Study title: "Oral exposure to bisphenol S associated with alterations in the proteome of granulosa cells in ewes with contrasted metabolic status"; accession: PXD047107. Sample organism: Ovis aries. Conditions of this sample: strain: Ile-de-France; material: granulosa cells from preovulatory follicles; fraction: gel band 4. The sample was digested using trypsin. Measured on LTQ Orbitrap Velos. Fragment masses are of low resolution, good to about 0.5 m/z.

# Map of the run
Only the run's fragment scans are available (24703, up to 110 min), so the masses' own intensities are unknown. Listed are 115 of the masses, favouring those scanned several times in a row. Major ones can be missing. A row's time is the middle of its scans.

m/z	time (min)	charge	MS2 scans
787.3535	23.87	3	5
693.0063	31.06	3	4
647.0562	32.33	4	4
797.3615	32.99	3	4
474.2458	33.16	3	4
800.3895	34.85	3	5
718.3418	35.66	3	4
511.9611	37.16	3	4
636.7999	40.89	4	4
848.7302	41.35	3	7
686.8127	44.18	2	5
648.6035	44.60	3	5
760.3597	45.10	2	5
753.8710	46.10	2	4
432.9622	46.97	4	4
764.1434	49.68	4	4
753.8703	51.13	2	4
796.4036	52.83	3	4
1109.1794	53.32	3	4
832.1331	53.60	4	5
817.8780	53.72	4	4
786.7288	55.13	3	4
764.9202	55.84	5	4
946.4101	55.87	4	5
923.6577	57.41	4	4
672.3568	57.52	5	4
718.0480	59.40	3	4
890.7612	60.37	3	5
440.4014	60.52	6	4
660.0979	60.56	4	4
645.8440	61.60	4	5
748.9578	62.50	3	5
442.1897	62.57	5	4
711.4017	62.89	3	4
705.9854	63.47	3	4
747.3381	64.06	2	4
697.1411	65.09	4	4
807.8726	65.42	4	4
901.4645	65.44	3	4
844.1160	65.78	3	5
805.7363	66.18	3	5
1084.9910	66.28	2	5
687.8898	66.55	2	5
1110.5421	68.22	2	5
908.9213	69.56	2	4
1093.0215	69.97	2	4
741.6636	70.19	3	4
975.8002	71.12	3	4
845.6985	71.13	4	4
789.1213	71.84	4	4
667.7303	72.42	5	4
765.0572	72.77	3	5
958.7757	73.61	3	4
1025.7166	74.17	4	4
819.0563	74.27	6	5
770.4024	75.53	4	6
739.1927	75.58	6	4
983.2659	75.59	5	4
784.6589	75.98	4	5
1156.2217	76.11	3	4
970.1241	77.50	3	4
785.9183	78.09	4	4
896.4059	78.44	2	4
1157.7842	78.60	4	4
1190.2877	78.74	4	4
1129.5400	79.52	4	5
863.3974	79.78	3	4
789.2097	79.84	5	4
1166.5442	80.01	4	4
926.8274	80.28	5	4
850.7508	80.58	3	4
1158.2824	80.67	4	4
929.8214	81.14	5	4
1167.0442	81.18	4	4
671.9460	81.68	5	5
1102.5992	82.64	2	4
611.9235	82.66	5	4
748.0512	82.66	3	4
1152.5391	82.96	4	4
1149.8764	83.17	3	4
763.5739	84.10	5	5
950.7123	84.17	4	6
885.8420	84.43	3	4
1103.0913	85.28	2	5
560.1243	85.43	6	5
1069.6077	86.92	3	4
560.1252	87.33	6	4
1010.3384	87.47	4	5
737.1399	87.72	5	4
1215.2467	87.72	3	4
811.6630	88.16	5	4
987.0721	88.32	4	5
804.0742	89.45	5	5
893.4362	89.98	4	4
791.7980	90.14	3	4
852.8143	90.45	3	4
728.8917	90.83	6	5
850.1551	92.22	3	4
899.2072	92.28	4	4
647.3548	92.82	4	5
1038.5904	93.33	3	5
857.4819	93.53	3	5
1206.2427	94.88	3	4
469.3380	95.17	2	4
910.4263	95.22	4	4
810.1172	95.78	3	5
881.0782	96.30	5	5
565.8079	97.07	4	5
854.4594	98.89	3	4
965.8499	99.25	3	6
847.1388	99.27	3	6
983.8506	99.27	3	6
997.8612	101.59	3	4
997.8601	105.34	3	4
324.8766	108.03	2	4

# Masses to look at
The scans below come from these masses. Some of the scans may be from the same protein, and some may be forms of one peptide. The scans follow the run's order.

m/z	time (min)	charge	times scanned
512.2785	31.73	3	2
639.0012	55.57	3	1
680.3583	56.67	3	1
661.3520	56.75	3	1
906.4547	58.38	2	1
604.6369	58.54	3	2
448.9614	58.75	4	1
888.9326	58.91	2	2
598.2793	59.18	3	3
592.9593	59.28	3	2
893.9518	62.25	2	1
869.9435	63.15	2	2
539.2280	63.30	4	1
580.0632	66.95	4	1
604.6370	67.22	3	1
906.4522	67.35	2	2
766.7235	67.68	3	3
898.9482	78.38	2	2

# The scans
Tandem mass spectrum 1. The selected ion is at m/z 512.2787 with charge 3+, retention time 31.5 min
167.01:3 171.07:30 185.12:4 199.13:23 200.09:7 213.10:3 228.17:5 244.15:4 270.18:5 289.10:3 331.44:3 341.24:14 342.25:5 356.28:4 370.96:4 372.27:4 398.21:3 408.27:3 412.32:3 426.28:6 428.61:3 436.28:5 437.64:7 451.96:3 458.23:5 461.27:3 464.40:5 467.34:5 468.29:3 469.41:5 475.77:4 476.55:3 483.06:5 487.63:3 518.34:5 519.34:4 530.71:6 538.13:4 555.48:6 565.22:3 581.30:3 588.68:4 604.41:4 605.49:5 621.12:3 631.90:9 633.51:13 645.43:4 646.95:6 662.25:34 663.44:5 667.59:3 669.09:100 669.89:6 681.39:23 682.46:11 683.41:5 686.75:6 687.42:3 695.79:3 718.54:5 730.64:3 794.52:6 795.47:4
Fragment annotation:
m/z 213.10: y1
m/z 633.51: y11^2
m/z 199.13: b2
m/z 270.18: b3
m/z 426.28: b5
m/z 662.25: b13^2
m/z 171.07: a2
m/z 669.09: y12^2 or y4
Rank 1: VVAGVANALAHRYH(cam) (very low) / VVAGVANALAH(cam)RYH (very low)
Positional isomers that this scan does not fully resolve.

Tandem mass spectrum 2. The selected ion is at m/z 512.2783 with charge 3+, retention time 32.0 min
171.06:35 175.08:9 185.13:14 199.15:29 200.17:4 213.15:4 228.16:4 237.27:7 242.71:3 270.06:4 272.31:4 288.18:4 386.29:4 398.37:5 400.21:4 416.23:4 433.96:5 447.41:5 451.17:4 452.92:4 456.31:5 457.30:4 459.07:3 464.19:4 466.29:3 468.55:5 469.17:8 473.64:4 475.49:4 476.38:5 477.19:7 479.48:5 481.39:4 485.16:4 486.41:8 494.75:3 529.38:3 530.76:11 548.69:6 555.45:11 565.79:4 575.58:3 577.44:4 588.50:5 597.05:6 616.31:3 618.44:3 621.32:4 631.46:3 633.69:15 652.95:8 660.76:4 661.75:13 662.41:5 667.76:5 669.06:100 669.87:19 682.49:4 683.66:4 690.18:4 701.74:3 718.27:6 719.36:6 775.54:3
Fragment annotation: none
Rank 1: unidentified

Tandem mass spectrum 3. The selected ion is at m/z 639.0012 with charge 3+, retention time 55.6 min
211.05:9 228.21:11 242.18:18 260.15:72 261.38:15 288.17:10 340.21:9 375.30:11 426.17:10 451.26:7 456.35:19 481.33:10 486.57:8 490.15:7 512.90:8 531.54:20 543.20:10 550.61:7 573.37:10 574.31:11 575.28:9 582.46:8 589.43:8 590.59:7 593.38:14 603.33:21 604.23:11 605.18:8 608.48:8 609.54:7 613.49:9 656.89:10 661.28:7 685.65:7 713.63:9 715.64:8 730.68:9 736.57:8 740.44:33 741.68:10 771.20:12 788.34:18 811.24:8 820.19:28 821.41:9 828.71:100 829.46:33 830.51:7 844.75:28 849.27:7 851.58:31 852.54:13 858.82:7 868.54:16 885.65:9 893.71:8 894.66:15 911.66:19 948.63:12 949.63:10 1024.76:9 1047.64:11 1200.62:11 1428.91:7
Fragment annotation:
m/z 260.15: y2
m/z 375.30: y3
m/z 603.33: y5
m/z 740.44: y6
m/z 868.54: y7
m/z 512.90: y9^2
m/z 613.49: y11^2
m/z 730.68: y13^2
m/z 788.34: y14^2
m/z 844.75: y15^2
m/z 228.21: b2
m/z 456.35: b4
m/z 948.63: b9
m/z 1047.64: b10
m/z 656.89: b12^2
m/z 713.63: b13^2
m/z 771.20: b14^2
m/z 828.71: b15^2
m/z 242.18: y2-H2O
m/z 851.58: y7-NH3
m/z 852.54: y7-NH3 iso1
Rank 1: KVLDSFSNGVQHLDDLK (very high)

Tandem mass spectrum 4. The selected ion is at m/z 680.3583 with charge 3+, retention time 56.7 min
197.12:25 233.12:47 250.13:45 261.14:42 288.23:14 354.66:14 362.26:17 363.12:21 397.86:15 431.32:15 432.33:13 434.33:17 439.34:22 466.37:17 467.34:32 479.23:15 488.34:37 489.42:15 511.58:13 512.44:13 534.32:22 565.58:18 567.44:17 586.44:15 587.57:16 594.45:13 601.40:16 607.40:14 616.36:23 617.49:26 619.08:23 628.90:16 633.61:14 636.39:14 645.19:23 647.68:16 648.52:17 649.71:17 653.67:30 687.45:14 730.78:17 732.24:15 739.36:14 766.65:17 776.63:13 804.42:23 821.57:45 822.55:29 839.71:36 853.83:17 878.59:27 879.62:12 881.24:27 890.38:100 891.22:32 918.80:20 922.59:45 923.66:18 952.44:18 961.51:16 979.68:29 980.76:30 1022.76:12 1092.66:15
Fragment annotation:
m/z 431.32: y4
m/z 617.49: y5
m/z 821.57: y7
m/z 922.59: y8
m/z 511.58: y9^2
m/z 1092.66: y10
m/z 739.36: y13^2
m/z 839.71: y15^2
m/z 890.38: y16^2
m/z 261.14: b2
m/z 362.26: b3
m/z 233.12: a2
m/z 822.55: y7 iso1
m/z 923.66: y8 iso1
Rank 1: M(ox)LTAEEK(cam)AAVTGFWGKVK (low) / M(ox)LTAEE(cam)KAAVTGFWGKVK (very low) / M(ox)LTAE(cam)EKAAVTGFWGKVK (very low)
Positional isomers that this scan does not fully resolve.

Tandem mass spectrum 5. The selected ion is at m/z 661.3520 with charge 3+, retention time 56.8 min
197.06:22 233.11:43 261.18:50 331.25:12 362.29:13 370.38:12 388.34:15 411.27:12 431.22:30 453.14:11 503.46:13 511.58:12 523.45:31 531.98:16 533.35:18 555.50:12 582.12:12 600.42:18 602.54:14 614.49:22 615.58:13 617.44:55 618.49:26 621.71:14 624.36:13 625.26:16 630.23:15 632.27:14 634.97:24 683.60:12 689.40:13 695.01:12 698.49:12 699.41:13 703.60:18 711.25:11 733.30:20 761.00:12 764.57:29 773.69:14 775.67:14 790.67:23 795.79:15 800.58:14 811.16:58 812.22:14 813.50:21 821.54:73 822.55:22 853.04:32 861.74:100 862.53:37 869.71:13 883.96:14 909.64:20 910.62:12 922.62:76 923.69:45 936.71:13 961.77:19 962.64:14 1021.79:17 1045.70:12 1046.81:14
Fragment annotation:
m/z 617.44: y5
m/z 764.57: y6
m/z 821.54: y7
m/z 411.27: y7^2
m/z 922.62: y8
m/z 1021.79: y9
m/z 511.58: y9^2
m/z 711.25: y13^2
m/z 775.67: y14^2
m/z 811.16: y15^2
m/z 861.74: y16^2
m/z 261.18: b2
m/z 362.29: b3
m/z 683.60: b13^2
m/z 600.42: y5-NH3
m/z 233.11: a2
m/z 618.49: y5 iso1
m/z 822.55: y7 iso1
m/z 923.69: y8 iso1
Rank 1: M(ox)LTAEEKAAVTGFWGKVK (very high)

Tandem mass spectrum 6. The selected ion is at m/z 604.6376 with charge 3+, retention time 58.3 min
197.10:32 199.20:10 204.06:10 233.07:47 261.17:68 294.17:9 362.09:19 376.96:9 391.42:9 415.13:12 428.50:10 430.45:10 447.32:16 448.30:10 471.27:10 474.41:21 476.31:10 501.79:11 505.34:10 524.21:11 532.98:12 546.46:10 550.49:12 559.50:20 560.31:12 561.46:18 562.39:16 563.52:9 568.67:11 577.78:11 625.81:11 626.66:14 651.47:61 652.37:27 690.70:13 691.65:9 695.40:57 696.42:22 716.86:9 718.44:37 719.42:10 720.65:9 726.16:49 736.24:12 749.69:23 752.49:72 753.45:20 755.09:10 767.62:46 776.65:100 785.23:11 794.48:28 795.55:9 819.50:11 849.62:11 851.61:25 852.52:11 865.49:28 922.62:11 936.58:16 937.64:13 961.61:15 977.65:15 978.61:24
Fragment annotation: none
Rank 1: unidentified

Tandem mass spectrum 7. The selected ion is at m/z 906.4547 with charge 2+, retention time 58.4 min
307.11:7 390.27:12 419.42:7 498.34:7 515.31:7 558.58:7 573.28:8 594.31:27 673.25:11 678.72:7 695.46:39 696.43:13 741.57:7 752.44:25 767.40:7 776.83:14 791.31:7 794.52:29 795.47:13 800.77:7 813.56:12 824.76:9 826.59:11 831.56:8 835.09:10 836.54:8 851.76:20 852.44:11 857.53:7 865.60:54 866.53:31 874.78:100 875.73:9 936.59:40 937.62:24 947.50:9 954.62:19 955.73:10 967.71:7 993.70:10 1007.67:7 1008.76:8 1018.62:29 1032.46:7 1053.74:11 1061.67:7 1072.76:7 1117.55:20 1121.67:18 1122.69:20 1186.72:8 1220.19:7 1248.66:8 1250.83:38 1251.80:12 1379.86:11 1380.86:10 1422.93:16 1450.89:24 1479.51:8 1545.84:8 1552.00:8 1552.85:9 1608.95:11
Fragment annotation:
m/z 390.27: y3
m/z 594.31: y5
m/z 695.46: y6
m/z 794.52: y7
m/z 865.60: y8
m/z 936.59: y9
m/z 1121.67: y10
m/z 1250.83: y11
m/z 1379.86: y12
m/z 1450.89: y13
m/z 1552.00: y14
m/z 776.83: y14^2
m/z 947.50: b8
m/z 1018.62: b9
m/z 1117.55: b10
m/z 1422.93: b13
m/z 1608.95: b14
m/z 767.40: y14-H2O^2
m/z 673.25: b6-H2O
m/z 696.43: y6 iso1
m/z 795.47: y7 iso1
m/z 866.53: y8 iso1
m/z 937.62: y9 iso1
m/z 1251.80: y11 iso1
m/z 1380.86: y12 iso1
m/z 1552.85: y14 iso1
Rank 1: M(ox)LTAEEK(cam)AAVTGFWGK (moderate)

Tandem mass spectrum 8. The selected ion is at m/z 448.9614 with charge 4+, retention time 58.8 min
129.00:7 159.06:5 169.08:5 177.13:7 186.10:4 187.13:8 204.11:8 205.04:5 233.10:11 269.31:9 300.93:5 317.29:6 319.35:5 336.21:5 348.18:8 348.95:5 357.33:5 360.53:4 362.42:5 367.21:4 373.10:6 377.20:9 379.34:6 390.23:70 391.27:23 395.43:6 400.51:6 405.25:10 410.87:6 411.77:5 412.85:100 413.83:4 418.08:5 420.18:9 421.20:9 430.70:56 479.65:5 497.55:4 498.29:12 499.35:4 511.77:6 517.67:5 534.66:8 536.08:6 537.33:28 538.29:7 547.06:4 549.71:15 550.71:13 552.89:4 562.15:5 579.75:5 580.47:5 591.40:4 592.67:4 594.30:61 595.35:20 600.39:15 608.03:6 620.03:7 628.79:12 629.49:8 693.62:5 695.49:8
Fragment annotation: none
Rank 1: not identified

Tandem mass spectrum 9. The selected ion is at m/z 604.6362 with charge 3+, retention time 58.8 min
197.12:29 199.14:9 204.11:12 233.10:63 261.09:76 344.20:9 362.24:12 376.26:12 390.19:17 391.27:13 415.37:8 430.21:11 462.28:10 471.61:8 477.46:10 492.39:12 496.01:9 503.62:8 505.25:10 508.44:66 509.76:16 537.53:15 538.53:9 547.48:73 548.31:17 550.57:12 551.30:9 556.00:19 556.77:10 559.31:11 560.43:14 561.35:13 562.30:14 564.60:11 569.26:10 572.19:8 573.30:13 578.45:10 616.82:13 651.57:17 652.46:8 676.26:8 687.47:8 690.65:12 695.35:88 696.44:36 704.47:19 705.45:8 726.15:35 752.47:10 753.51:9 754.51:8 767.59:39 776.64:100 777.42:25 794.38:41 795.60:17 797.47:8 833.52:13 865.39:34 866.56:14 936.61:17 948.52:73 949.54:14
Relative to scan 5, this peptide measures about 170.15 Da lighter. The peaks in common include that scan's b2 and b3. Shifted by that mass, divided by the ion's charge: that scan's y14^2 to 690.65 (y12^2 here), y15^2 to 726.15 (y13^2 here), y16^2 to 776.64 (y14^2 here).
Fragment annotation:
m/z 204.11: y2
m/z 390.19: y3
m/z 695.35: y6
m/z 794.38: y7
m/z 865.39: y8
m/z 936.61: y9
m/z 690.65: y12^2
m/z 726.15: y13^2
m/z 776.64: y14^2
m/z 261.09: b2
m/z 362.24: b3
m/z 562.30: b5
m/z 509.76: b9^2
m/z 559.31: b10^2
m/z 344.20: b3-H2O
m/z 233.10: a2
m/z 696.44: y6 iso1
m/z 866.56: y8 iso1
Rank 1: M(ox)LTAEEK(cam)AAVTGFWGK (high)

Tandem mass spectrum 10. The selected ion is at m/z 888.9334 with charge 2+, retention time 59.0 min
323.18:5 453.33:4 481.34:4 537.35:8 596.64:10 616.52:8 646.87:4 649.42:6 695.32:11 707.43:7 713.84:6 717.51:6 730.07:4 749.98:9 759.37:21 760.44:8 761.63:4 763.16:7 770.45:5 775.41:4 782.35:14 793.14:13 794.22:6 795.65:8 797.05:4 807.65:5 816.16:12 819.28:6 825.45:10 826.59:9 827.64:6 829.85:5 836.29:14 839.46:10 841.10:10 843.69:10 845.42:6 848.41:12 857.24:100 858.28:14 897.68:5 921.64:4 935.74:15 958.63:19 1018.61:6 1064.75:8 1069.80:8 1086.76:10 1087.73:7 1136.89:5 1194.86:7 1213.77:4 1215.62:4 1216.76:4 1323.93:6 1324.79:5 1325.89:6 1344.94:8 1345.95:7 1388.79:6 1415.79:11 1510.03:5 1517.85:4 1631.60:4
Fragment annotation: none
Rank 1: no reliable match

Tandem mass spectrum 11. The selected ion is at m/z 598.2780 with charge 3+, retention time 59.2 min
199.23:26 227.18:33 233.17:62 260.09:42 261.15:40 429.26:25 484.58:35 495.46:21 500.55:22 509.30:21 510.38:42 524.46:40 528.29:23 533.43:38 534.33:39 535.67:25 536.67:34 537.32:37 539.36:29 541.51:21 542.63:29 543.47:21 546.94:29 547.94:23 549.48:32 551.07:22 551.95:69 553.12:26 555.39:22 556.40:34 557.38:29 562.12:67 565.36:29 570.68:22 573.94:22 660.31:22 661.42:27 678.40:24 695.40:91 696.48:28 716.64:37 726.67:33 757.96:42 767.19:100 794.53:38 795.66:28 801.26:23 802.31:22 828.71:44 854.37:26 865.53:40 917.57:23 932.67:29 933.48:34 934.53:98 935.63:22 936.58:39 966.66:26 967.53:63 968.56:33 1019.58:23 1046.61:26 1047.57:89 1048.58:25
Compared with scan 9, the neutral mass is about 19.07 Da lighter. Shared peaks include scan 9's y6, y7, y8 and y9. Moved by the same mass, divided by the ion's charge: scan 9's b9^2 to 500.55, y13^2 to 716.64, y14^2 to 767.19.
Fragment annotation:
m/z 537.32: y4
m/z 695.40: y6
m/z 794.53: y7
m/z 865.53: y8
m/z 936.58: y9
m/z 716.64: y13^2
m/z 767.19: y14^2
m/z 429.26: b7^2
m/z 500.55: b9^2
m/z 678.40: y6-NH3
m/z 1046.61: y10-H2O
m/z 233.17: a2
m/z 696.48: y6 iso1
Rank 1: M(ox)LTAEEKAAVTGFWGK with a calcium ion in place of two protons (+37.947 Da); the site is not settled (high)

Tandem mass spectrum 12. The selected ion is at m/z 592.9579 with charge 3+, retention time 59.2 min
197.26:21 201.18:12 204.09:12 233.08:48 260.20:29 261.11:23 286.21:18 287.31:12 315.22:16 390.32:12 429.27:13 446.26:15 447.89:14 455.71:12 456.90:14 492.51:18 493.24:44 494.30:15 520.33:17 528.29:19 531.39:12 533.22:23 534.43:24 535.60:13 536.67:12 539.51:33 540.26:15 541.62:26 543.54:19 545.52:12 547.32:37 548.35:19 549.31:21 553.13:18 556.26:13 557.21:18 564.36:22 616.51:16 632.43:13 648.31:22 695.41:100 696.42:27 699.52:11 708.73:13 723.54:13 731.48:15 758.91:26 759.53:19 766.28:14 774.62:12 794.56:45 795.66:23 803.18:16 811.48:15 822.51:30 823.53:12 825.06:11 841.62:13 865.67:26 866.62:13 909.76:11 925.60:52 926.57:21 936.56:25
Against scan 9, this peptide measures about 35.03 Da lighter. Shared peaks include scan 9's y2, y3, y6, y7, y8 and y9. Shifted by that mass, divided by the ion's charge: that scan's b9^2 to 492.51, y13^2 to 708.73, y14^2 to 758.91.
Fragment annotation:
m/z 204.09: y2
m/z 390.32: y3
m/z 695.41: y6
m/z 794.56: y7
m/z 865.67: y8
m/z 936.56: y9
m/z 708.73: y13^2
m/z 758.91: y14^2
m/z 456.90: b8^2
m/z 492.51: b9^2
m/z 520.33: y4-NH3
m/z 233.08: a2
m/z 696.42: y6 iso1
m/z 795.66: y7 iso1
m/z 866.62: y8 iso1
Rank 1: M(ox)LTAEEKAAVTGFWGK with a sodium ion in place of a proton (+21.982 Da); the site is not settled (high)

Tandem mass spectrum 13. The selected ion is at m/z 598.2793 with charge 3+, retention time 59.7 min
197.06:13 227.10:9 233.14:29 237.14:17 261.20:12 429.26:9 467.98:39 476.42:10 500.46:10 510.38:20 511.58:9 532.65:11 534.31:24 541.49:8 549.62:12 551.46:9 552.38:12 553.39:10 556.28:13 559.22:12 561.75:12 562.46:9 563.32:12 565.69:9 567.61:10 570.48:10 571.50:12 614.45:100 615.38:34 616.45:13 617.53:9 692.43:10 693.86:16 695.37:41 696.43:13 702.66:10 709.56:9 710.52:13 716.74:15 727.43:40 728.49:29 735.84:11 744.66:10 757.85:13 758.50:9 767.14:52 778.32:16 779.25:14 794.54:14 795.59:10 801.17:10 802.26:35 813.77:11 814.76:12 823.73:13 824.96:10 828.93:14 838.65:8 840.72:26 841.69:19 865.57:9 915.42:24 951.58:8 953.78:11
The same precursor as scan 11. Shared peaks include that scan's b7^2, b9^2, y6, y7, y8 and y14^2.
Fragment annotation:
m/z 695.37: y6
m/z 794.54: y7
m/z 865.57: y8
m/z 767.14: y14^2
m/z 261.20: b2
m/z 429.26: b7^2
m/z 500.46: b9^2
m/z 702.66: b13^2
m/z 233.14: a2
m/z 823.73: y15^2 or b15^2
m/z 696.43: y6 iso1
Rank 1: M(ox)LTAEEKAAVTGFWGK and a calcium ion in place of two protons (+37.947 Da), position not fixed by the fragments (high)

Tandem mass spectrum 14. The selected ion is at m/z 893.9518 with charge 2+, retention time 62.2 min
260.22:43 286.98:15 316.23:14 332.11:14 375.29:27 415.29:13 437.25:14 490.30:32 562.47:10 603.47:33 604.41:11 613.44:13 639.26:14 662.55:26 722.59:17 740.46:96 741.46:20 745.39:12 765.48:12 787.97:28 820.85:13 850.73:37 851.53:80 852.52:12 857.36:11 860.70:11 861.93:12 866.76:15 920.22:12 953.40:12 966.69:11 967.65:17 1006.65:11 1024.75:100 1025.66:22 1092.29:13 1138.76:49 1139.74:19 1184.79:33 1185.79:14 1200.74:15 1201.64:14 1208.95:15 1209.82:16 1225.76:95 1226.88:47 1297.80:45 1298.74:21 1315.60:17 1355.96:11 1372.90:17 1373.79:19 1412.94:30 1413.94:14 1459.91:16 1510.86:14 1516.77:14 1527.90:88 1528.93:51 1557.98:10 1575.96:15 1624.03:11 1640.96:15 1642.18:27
Compared with scan 3, this peptide measures about 128.09 Da lighter. The peaks in common include scan 3's y2, y3, y5, y6, y11^2 and y14^2.
Fragment annotation:
m/z 260.22: y2
m/z 375.29: y3
m/z 490.30: y4
m/z 603.47: y5
m/z 740.46: y6
m/z 967.65: y8
m/z 1024.75: y9
m/z 1138.76: y10
m/z 1225.76: y11
m/z 613.44: y11^2
m/z 1372.90: y12
m/z 1459.91: y13
m/z 787.97: y14^2
m/z 415.29: b4
m/z 562.47: b5
m/z 1184.79: b11
m/z 1297.80: b12
m/z 1412.94: b13
m/z 1527.90: b14
m/z 1640.96: b15
m/z 722.59: y6-H2O
m/z 851.53: y7-NH3
m/z 1006.65: y9-H2O
m/z 745.39: b7-H2O
m/z 1510.86: b14-NH3
m/z 1624.03: b15-NH3
m/z 604.41: y5 iso1
m/z 741.46: y6 iso1
m/z 852.52: y7-NH3 iso1
m/z 1025.66: y9 iso1
m/z 1139.74: y10 iso1
m/z 1185.79: b11 iso1
m/z 1226.88: y11 iso1
m/z 1298.74: b12 iso1
m/z 1373.79: y12 iso1
m/z 1413.94: b13 iso1
m/z 1528.93: b14 iso1
Rank 1: VLDSFSNGVQHLDDLK (very high)

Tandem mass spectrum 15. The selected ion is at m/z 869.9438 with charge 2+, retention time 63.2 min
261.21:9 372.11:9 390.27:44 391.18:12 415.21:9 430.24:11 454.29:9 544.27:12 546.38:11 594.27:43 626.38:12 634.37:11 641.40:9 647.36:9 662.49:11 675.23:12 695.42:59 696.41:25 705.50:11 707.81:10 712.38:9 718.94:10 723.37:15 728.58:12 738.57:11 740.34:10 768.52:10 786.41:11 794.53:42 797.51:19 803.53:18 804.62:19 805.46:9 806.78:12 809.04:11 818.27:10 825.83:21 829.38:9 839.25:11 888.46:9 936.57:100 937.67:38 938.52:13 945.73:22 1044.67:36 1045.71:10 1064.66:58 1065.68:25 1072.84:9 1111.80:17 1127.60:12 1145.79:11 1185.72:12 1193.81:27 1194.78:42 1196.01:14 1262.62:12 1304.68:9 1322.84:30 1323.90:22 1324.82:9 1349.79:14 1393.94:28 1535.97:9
Compared with scan 9, this peptide measures about 73.01 Da lighter. Recurring here: that scan's y3, y6, y7 and y9.
Fragment annotation:
m/z 390.27: y3
m/z 594.27: y5
m/z 695.42: y6
m/z 794.53: y7
m/z 936.57: y9
m/z 1064.66: y10
m/z 1193.81: y11
m/z 1322.84: y12
m/z 1393.94: y13
m/z 804.62: y15^2
m/z 546.38: b5
m/z 803.53: b7
m/z 1044.67: b10
m/z 1145.79: b11
m/z 1349.79: b13
m/z 1535.97: b14
m/z 768.52: b14^2
m/z 786.41: b7-NH3
m/z 1127.60: b11-H2O
m/z 1185.72: b12-NH3
m/z 647.36: a6
m/z 391.18: y3 iso1
m/z 696.41: y6 iso1
m/z 937.67: y9 iso1
m/z 1045.71: b10 iso1
m/z 1065.68: y10 iso1
m/z 1323.90: y12 iso1
Rank 1: MLTAEEKAAVTGFWGK (very high)

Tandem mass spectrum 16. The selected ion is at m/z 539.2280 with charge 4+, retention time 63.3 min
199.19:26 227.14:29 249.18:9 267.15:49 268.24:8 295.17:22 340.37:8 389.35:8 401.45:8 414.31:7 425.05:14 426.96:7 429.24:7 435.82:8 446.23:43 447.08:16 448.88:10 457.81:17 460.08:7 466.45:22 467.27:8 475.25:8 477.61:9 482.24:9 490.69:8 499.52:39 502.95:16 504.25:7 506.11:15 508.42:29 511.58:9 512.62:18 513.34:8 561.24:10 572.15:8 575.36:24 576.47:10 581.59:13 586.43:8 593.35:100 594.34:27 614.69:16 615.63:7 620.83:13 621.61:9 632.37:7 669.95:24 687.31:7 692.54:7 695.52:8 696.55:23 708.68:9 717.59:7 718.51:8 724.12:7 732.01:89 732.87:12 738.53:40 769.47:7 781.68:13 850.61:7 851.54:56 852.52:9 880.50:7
Fragment annotation:
m/z 446.23: y4
m/z 593.35: y5
m/z 692.54: y6
m/z 581.59: y11^2
m/z 695.52: y13^2
m/z 724.12: y14^2
m/z 620.83: y17^3
m/z 295.17: b2
m/z 561.24: b4
m/z 880.50: b7
m/z 696.55: b12^2
m/z 732.01: b13^2
m/z 781.68: b14^2
m/z 429.24: y4-NH3
m/z 267.15: a2
m/z 575.36: y5-H2O or b10-H2O^2
m/z 447.08: y4 iso1
m/z 594.34: y5 iso1
Rank 1: FFEHFGDLSSADAVM(ox)NNAK, carrying a calcium ion in place of two protons (+37.947 Da) at an undetermined site (high)

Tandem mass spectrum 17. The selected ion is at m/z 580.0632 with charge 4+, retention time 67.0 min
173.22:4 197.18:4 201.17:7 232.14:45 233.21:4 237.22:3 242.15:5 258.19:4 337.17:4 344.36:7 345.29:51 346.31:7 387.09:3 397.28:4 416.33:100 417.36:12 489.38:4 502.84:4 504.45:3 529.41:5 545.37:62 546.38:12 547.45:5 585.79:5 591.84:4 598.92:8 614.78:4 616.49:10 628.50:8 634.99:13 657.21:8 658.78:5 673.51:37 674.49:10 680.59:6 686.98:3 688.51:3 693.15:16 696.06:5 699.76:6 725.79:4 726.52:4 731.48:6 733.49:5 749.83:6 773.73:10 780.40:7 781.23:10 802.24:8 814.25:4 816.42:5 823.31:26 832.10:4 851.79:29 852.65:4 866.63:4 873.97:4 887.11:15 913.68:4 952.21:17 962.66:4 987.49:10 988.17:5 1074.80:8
Fragment annotation:
m/z 232.14: y2
m/z 345.29: y3
m/z 416.33: y4
m/z 545.37: y5
m/z 616.49: y6
m/z 673.51: y7
m/z 988.17: y18^2
m/z 693.15: y19^3
m/z 242.15: b3
m/z 733.49: b7
m/z 1074.80: b10
m/z 773.73: b14^2
m/z 823.31: b15^2
m/z 851.79: b16^2
m/z 887.11: b17^2
m/z 634.99: b18^3
m/z 987.49: b19^2
m/z 417.36: y4 iso1
m/z 546.38: y5 iso1
m/z 674.49: y7 iso1
Rank 1: AAVTGFWGK(cam)VKVDEVGAEALGR (very low) / AAVTGFWGKVK(cam)VDEVGAEALGR (very low) / AAVTGFWGKVKVDE(cam)VGAEALGR (very low)
Positional isomers that this scan does not fully resolve.

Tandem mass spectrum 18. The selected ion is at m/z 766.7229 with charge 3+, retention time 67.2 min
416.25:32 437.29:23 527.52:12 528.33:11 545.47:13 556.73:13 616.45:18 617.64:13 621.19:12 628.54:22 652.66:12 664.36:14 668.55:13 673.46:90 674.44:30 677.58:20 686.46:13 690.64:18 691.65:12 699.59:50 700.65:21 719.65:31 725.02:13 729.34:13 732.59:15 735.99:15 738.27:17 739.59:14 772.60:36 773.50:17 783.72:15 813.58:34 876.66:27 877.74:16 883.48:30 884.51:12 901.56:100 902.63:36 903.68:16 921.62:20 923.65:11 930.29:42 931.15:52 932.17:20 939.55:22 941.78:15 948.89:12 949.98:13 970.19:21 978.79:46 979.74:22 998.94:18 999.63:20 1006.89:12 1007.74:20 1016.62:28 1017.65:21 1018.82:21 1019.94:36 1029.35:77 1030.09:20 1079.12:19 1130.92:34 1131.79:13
Fragment annotation:
m/z 416.25: y4
m/z 545.47: y5
m/z 616.45: y6
m/z 673.46: y7
m/z 772.60: y8
m/z 901.56: y9
m/z 783.72: y15^2
m/z 876.66: y16^2
m/z 949.98: y17^2
m/z 978.79: y18^2
m/z 1029.35: y19^2
m/z 719.65: y20^3
m/z 699.59: b13^2
m/z 813.58: b15^2
m/z 999.63: b10-H2O
m/z 674.44: y7 iso1
m/z 773.50: y8 iso1
m/z 902.63: y9 iso1
Rank 1: AAVTGFWGKVKVDEVGAEALGR and a calcium ion in place of two protons (+37.947 Da), position not fixed by the fragments (high)

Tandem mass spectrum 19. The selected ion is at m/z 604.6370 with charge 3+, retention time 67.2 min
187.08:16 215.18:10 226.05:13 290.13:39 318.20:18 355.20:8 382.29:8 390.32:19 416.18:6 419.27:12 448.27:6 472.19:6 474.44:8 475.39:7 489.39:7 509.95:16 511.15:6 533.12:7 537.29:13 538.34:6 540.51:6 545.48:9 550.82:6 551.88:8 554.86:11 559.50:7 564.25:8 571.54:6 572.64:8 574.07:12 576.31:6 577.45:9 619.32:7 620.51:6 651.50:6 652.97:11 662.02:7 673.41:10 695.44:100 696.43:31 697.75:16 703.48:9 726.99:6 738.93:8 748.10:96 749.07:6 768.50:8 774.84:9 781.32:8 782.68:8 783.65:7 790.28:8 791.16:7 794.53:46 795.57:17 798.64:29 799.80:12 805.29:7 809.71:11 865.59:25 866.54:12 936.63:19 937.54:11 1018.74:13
Same precursor as scan 9, but 8 min later. A modification may sit on another residue here, which would move the fragments between the two sites. Shared peaks include scan 9's b9^2, b10^2, y3, y6, y7, y8 and y9.
Fragment annotation:
m/z 390.32: y3
m/z 537.29: y4
m/z 695.44: y6
m/z 794.53: y7
m/z 865.59: y8
m/z 936.63: y9
m/z 533.12: y10^2
m/z 662.02: y12^2
m/z 697.75: y13^2
m/z 748.10: y14^2
m/z 318.20: b2
m/z 419.27: b3
m/z 619.32: b5
m/z 474.44: b8^2
m/z 509.95: b9^2
m/z 559.50: b10^2
m/z 576.31: y5-H2O
m/z 577.45: y5-NH3
m/z 652.97: y12-H2O^2
m/z 738.93: y14-H2O^2
m/z 290.13: a2
m/z 696.43: y6 iso1
m/z 795.57: y7 iso1
m/z 866.54: y8 iso1
m/z 937.54: y9 iso1
Rank 1: (cam)-M(ox)LTAEEKAAVTGFWGK (moderate)

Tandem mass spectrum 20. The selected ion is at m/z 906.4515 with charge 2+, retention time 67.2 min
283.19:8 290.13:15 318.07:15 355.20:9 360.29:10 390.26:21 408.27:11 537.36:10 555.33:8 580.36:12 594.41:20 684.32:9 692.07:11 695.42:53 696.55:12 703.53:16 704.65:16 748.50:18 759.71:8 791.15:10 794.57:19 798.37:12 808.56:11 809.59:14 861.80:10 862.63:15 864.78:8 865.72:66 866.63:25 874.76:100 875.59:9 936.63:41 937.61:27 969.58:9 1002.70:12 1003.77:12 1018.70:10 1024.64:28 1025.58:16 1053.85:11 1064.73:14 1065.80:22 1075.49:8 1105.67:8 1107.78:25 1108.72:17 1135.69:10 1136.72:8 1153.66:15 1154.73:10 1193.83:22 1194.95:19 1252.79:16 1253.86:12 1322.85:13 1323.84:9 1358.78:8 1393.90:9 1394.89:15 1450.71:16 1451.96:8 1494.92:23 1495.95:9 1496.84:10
The same neutral mass as scan 9, at another charge, but 8 min later. A modification may sit on another residue here, which would move the fragments between the two sites. Recurring here: that scan's y3, y6, y7, y8 and y9.
Fragment annotation:
m/z 390.26: y3
m/z 537.36: y4
m/z 594.41: y5
m/z 695.42: y6
m/z 794.57: y7
m/z 865.72: y8
m/z 936.63: y9
m/z 1064.73: y10
m/z 1193.83: y11
m/z 1322.85: y12
m/z 1393.90: y13
m/z 1494.92: y14
m/z 748.50: b6
m/z 1018.70: b9
m/z 696.55: y6 iso1
m/z 866.63: y8 iso1
m/z 937.61: y9 iso1
m/z 1194.95: y11 iso1
m/z 1323.84: y12 iso1
m/z 1495.95: y14 iso1
Rank 1: (cam)-M(ox)LTAEEKAAVTGFWGK (moderate)

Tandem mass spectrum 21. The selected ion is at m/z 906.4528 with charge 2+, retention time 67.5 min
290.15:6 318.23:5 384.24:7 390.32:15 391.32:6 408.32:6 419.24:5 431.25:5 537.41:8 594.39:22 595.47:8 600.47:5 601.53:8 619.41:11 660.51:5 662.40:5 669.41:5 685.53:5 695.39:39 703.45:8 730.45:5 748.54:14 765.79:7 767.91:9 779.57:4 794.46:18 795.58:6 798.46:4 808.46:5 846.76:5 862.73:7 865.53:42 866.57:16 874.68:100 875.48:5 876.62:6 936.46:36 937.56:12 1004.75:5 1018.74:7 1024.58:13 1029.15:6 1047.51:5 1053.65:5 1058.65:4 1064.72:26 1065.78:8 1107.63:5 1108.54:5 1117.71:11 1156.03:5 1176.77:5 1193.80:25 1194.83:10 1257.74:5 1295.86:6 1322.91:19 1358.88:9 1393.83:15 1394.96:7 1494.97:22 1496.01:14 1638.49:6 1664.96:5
Same neutral mass as scan 9, at another charge, but 9 min later. A modification may sit on another residue here, which would move the fragments between the two sites. Shared peaks include scan 9's y3, y6, y7, y8 and y9.
Fragment annotation:
m/z 390.32: y3
m/z 537.41: y4
m/z 594.39: y5
m/z 695.39: y6
m/z 794.46: y7
m/z 865.53: y8
m/z 936.46: y9
m/z 1064.72: y10
m/z 1193.80: y11
m/z 1322.91: y12
m/z 1393.83: y13
m/z 1494.97: y14
m/z 318.23: b2
m/z 419.24: b3
m/z 619.41: b5
m/z 876.62: b7
m/z 1018.74: b9
m/z 1117.71: b10
m/z 1176.77: y11-NH3
m/z 730.45: b6-H2O
m/z 1257.74: b12-H2O
m/z 290.15: a2
m/z 595.47: y5 iso1
m/z 795.58: y7 iso1
m/z 866.57: y8 iso1
m/z 937.56: y9 iso1
m/z 1065.78: y10 iso1
m/z 1194.83: y11 iso1
m/z 1394.96: y13 iso1
m/z 1496.01: y14 iso1
Rank 1: (cam)-M(ox)LTAEEKAAVTGFWGK (moderate)

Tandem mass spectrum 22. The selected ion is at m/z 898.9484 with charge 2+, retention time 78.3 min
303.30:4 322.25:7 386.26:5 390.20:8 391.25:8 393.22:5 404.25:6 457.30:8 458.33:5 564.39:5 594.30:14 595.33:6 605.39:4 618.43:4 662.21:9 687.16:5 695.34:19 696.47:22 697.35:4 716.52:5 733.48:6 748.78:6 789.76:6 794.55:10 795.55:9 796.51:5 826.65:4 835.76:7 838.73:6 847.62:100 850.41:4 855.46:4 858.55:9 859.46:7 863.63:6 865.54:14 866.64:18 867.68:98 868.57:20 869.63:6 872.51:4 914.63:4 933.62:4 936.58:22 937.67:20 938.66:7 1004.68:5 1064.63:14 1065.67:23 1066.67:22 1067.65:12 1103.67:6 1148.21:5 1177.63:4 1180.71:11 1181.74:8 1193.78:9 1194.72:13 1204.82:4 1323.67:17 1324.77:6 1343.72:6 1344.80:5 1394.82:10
Relative to scan 9, the neutral mass is about 15.00 Da lighter. Recurring here: that scan's y3, y6, y7, y8 and y9.
Fragment annotation:
m/z 390.20: y3
m/z 594.30: y5
m/z 695.34: y6
m/z 794.55: y7
m/z 865.54: y8
m/z 936.58: y9
m/z 1064.63: y10
m/z 1193.78: y11
m/z 662.21: y12^2
m/z 303.30: b2
m/z 404.25: b3
m/z 733.48: b6
m/z 386.26: b3-H2O
m/z 457.30: b4-H2O
m/z 914.63: b8-H2O
m/z 595.33: y5 iso1
Rank 1: (ac)-M(ox)LTAEEKAAVTGFWGK (very high)

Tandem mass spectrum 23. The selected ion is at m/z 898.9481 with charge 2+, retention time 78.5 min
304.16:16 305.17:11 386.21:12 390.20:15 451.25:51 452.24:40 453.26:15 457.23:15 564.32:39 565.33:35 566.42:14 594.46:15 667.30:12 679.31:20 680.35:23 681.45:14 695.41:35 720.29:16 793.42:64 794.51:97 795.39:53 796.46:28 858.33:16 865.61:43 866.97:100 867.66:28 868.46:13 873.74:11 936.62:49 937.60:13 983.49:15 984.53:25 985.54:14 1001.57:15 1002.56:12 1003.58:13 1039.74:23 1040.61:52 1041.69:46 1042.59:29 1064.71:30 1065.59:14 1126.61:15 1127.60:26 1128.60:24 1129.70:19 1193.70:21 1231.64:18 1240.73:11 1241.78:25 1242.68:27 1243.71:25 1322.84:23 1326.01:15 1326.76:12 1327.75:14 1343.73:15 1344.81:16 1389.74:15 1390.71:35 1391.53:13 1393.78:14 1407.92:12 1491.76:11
The same precursor as scan 22 and at about the same time. Shared peaks include scan 22's y3, y5, y6, y7, y8, y9, y10 and y11.
Fragment annotation:
m/z 390.20: y3
m/z 594.46: y5
m/z 695.41: y6
m/z 794.51: y7
m/z 865.61: y8
m/z 936.62: y9
m/z 1064.71: y10
m/z 1193.70: y11
m/z 1322.84: y12
m/z 1393.78: y13
m/z 1003.58: b9
m/z 1407.92: b13
m/z 386.21: b3-H2O
m/z 457.23: b4-H2O
m/z 1242.68: b12-H2O
m/z 1389.74: b13-H2O
m/z 795.39: y7 iso1
m/z 937.60: y9 iso1
m/z 1065.59: y10 iso1
Rank 1: (ac)-M(ox)LTAEEKAAVTGFWGK (very high)

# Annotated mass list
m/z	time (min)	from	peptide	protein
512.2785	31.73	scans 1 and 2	VVAGVANALAHRYH(cam) (only a guess)	a variant or close relative of HBB, if the peptide is right
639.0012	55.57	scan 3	KVLDSFSNGVQHLDDLK	a variant or close relative of HBB
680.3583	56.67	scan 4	M(ox)LTAEEK(cam)AAVTGFWGKVK (uncertain)	HBB (or a close relative), if the peptide is right
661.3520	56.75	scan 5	M(ox)LTAEEKAAVTGFWGKVK	HBB (or a close relative)
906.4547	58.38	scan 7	M(ox)LTAEEK(cam)AAVTGFWGK (uncertain)	HBB (or a close relative), if the peptide is right
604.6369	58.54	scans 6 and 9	M(ox)LTAEEK(cam)AAVTGFWGK	HBB (or a close relative)
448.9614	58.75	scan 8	unknown	-
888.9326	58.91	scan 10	unknown	-
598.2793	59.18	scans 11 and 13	M(ox)LTAEEKAAVTGFWGK, carrying a calcium ion in place of two protons (+37.947 Da) at an undetermined site	HBB (or a close relative)
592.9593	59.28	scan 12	M(ox)LTAEEKAAVTGFWGK plus a sodium ion in place of a proton (+21.982 Da), site not determined	HBB (or a close relative)
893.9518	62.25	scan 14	VLDSFSNGVQHLDDLK	a variant or close relative of HBB
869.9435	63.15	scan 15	MLTAEEKAAVTGFWGK	HBB (or a close relative)
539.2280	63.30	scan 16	FFEHFGDLSSADAVM(ox)NNAK, carrying a calcium ion in place of two protons (+37.947 Da) at an undetermined site	a variant or close relative of HBB
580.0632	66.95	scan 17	AAVTGFWGK(cam)VKVDEVGAEALGR (only a guess)	HBB (or a close relative), if the peptide is right
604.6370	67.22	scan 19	(cam)-M(ox)LTAEEKAAVTGFWGK (uncertain)	HBB (or a close relative), if the peptide is right
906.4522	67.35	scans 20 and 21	(cam)-M(ox)LTAEEKAAVTGFWGK (uncertain)	HBB (or a close relative), if the peptide is right
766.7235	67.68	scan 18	AAVTGFWGKVKVDEVGAEALGR with a calcium ion in place of two protons (+37.947 Da); the site is not settled	HBB (or a close relative)
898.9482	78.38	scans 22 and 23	(ac)-M(ox)LTAEEKAAVTGFWGK	HBB (or a close relative)

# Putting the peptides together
- Scans 3, 5, 9, 11, 12, 13, 14, 15, 16, 18, 22 and 23: 6 peptides of Hemoglobin subunit beta (HBB, P02075) or of its close relatives. Scans 1, 4, 7, 17, 19, 20 and 21 may belong here too.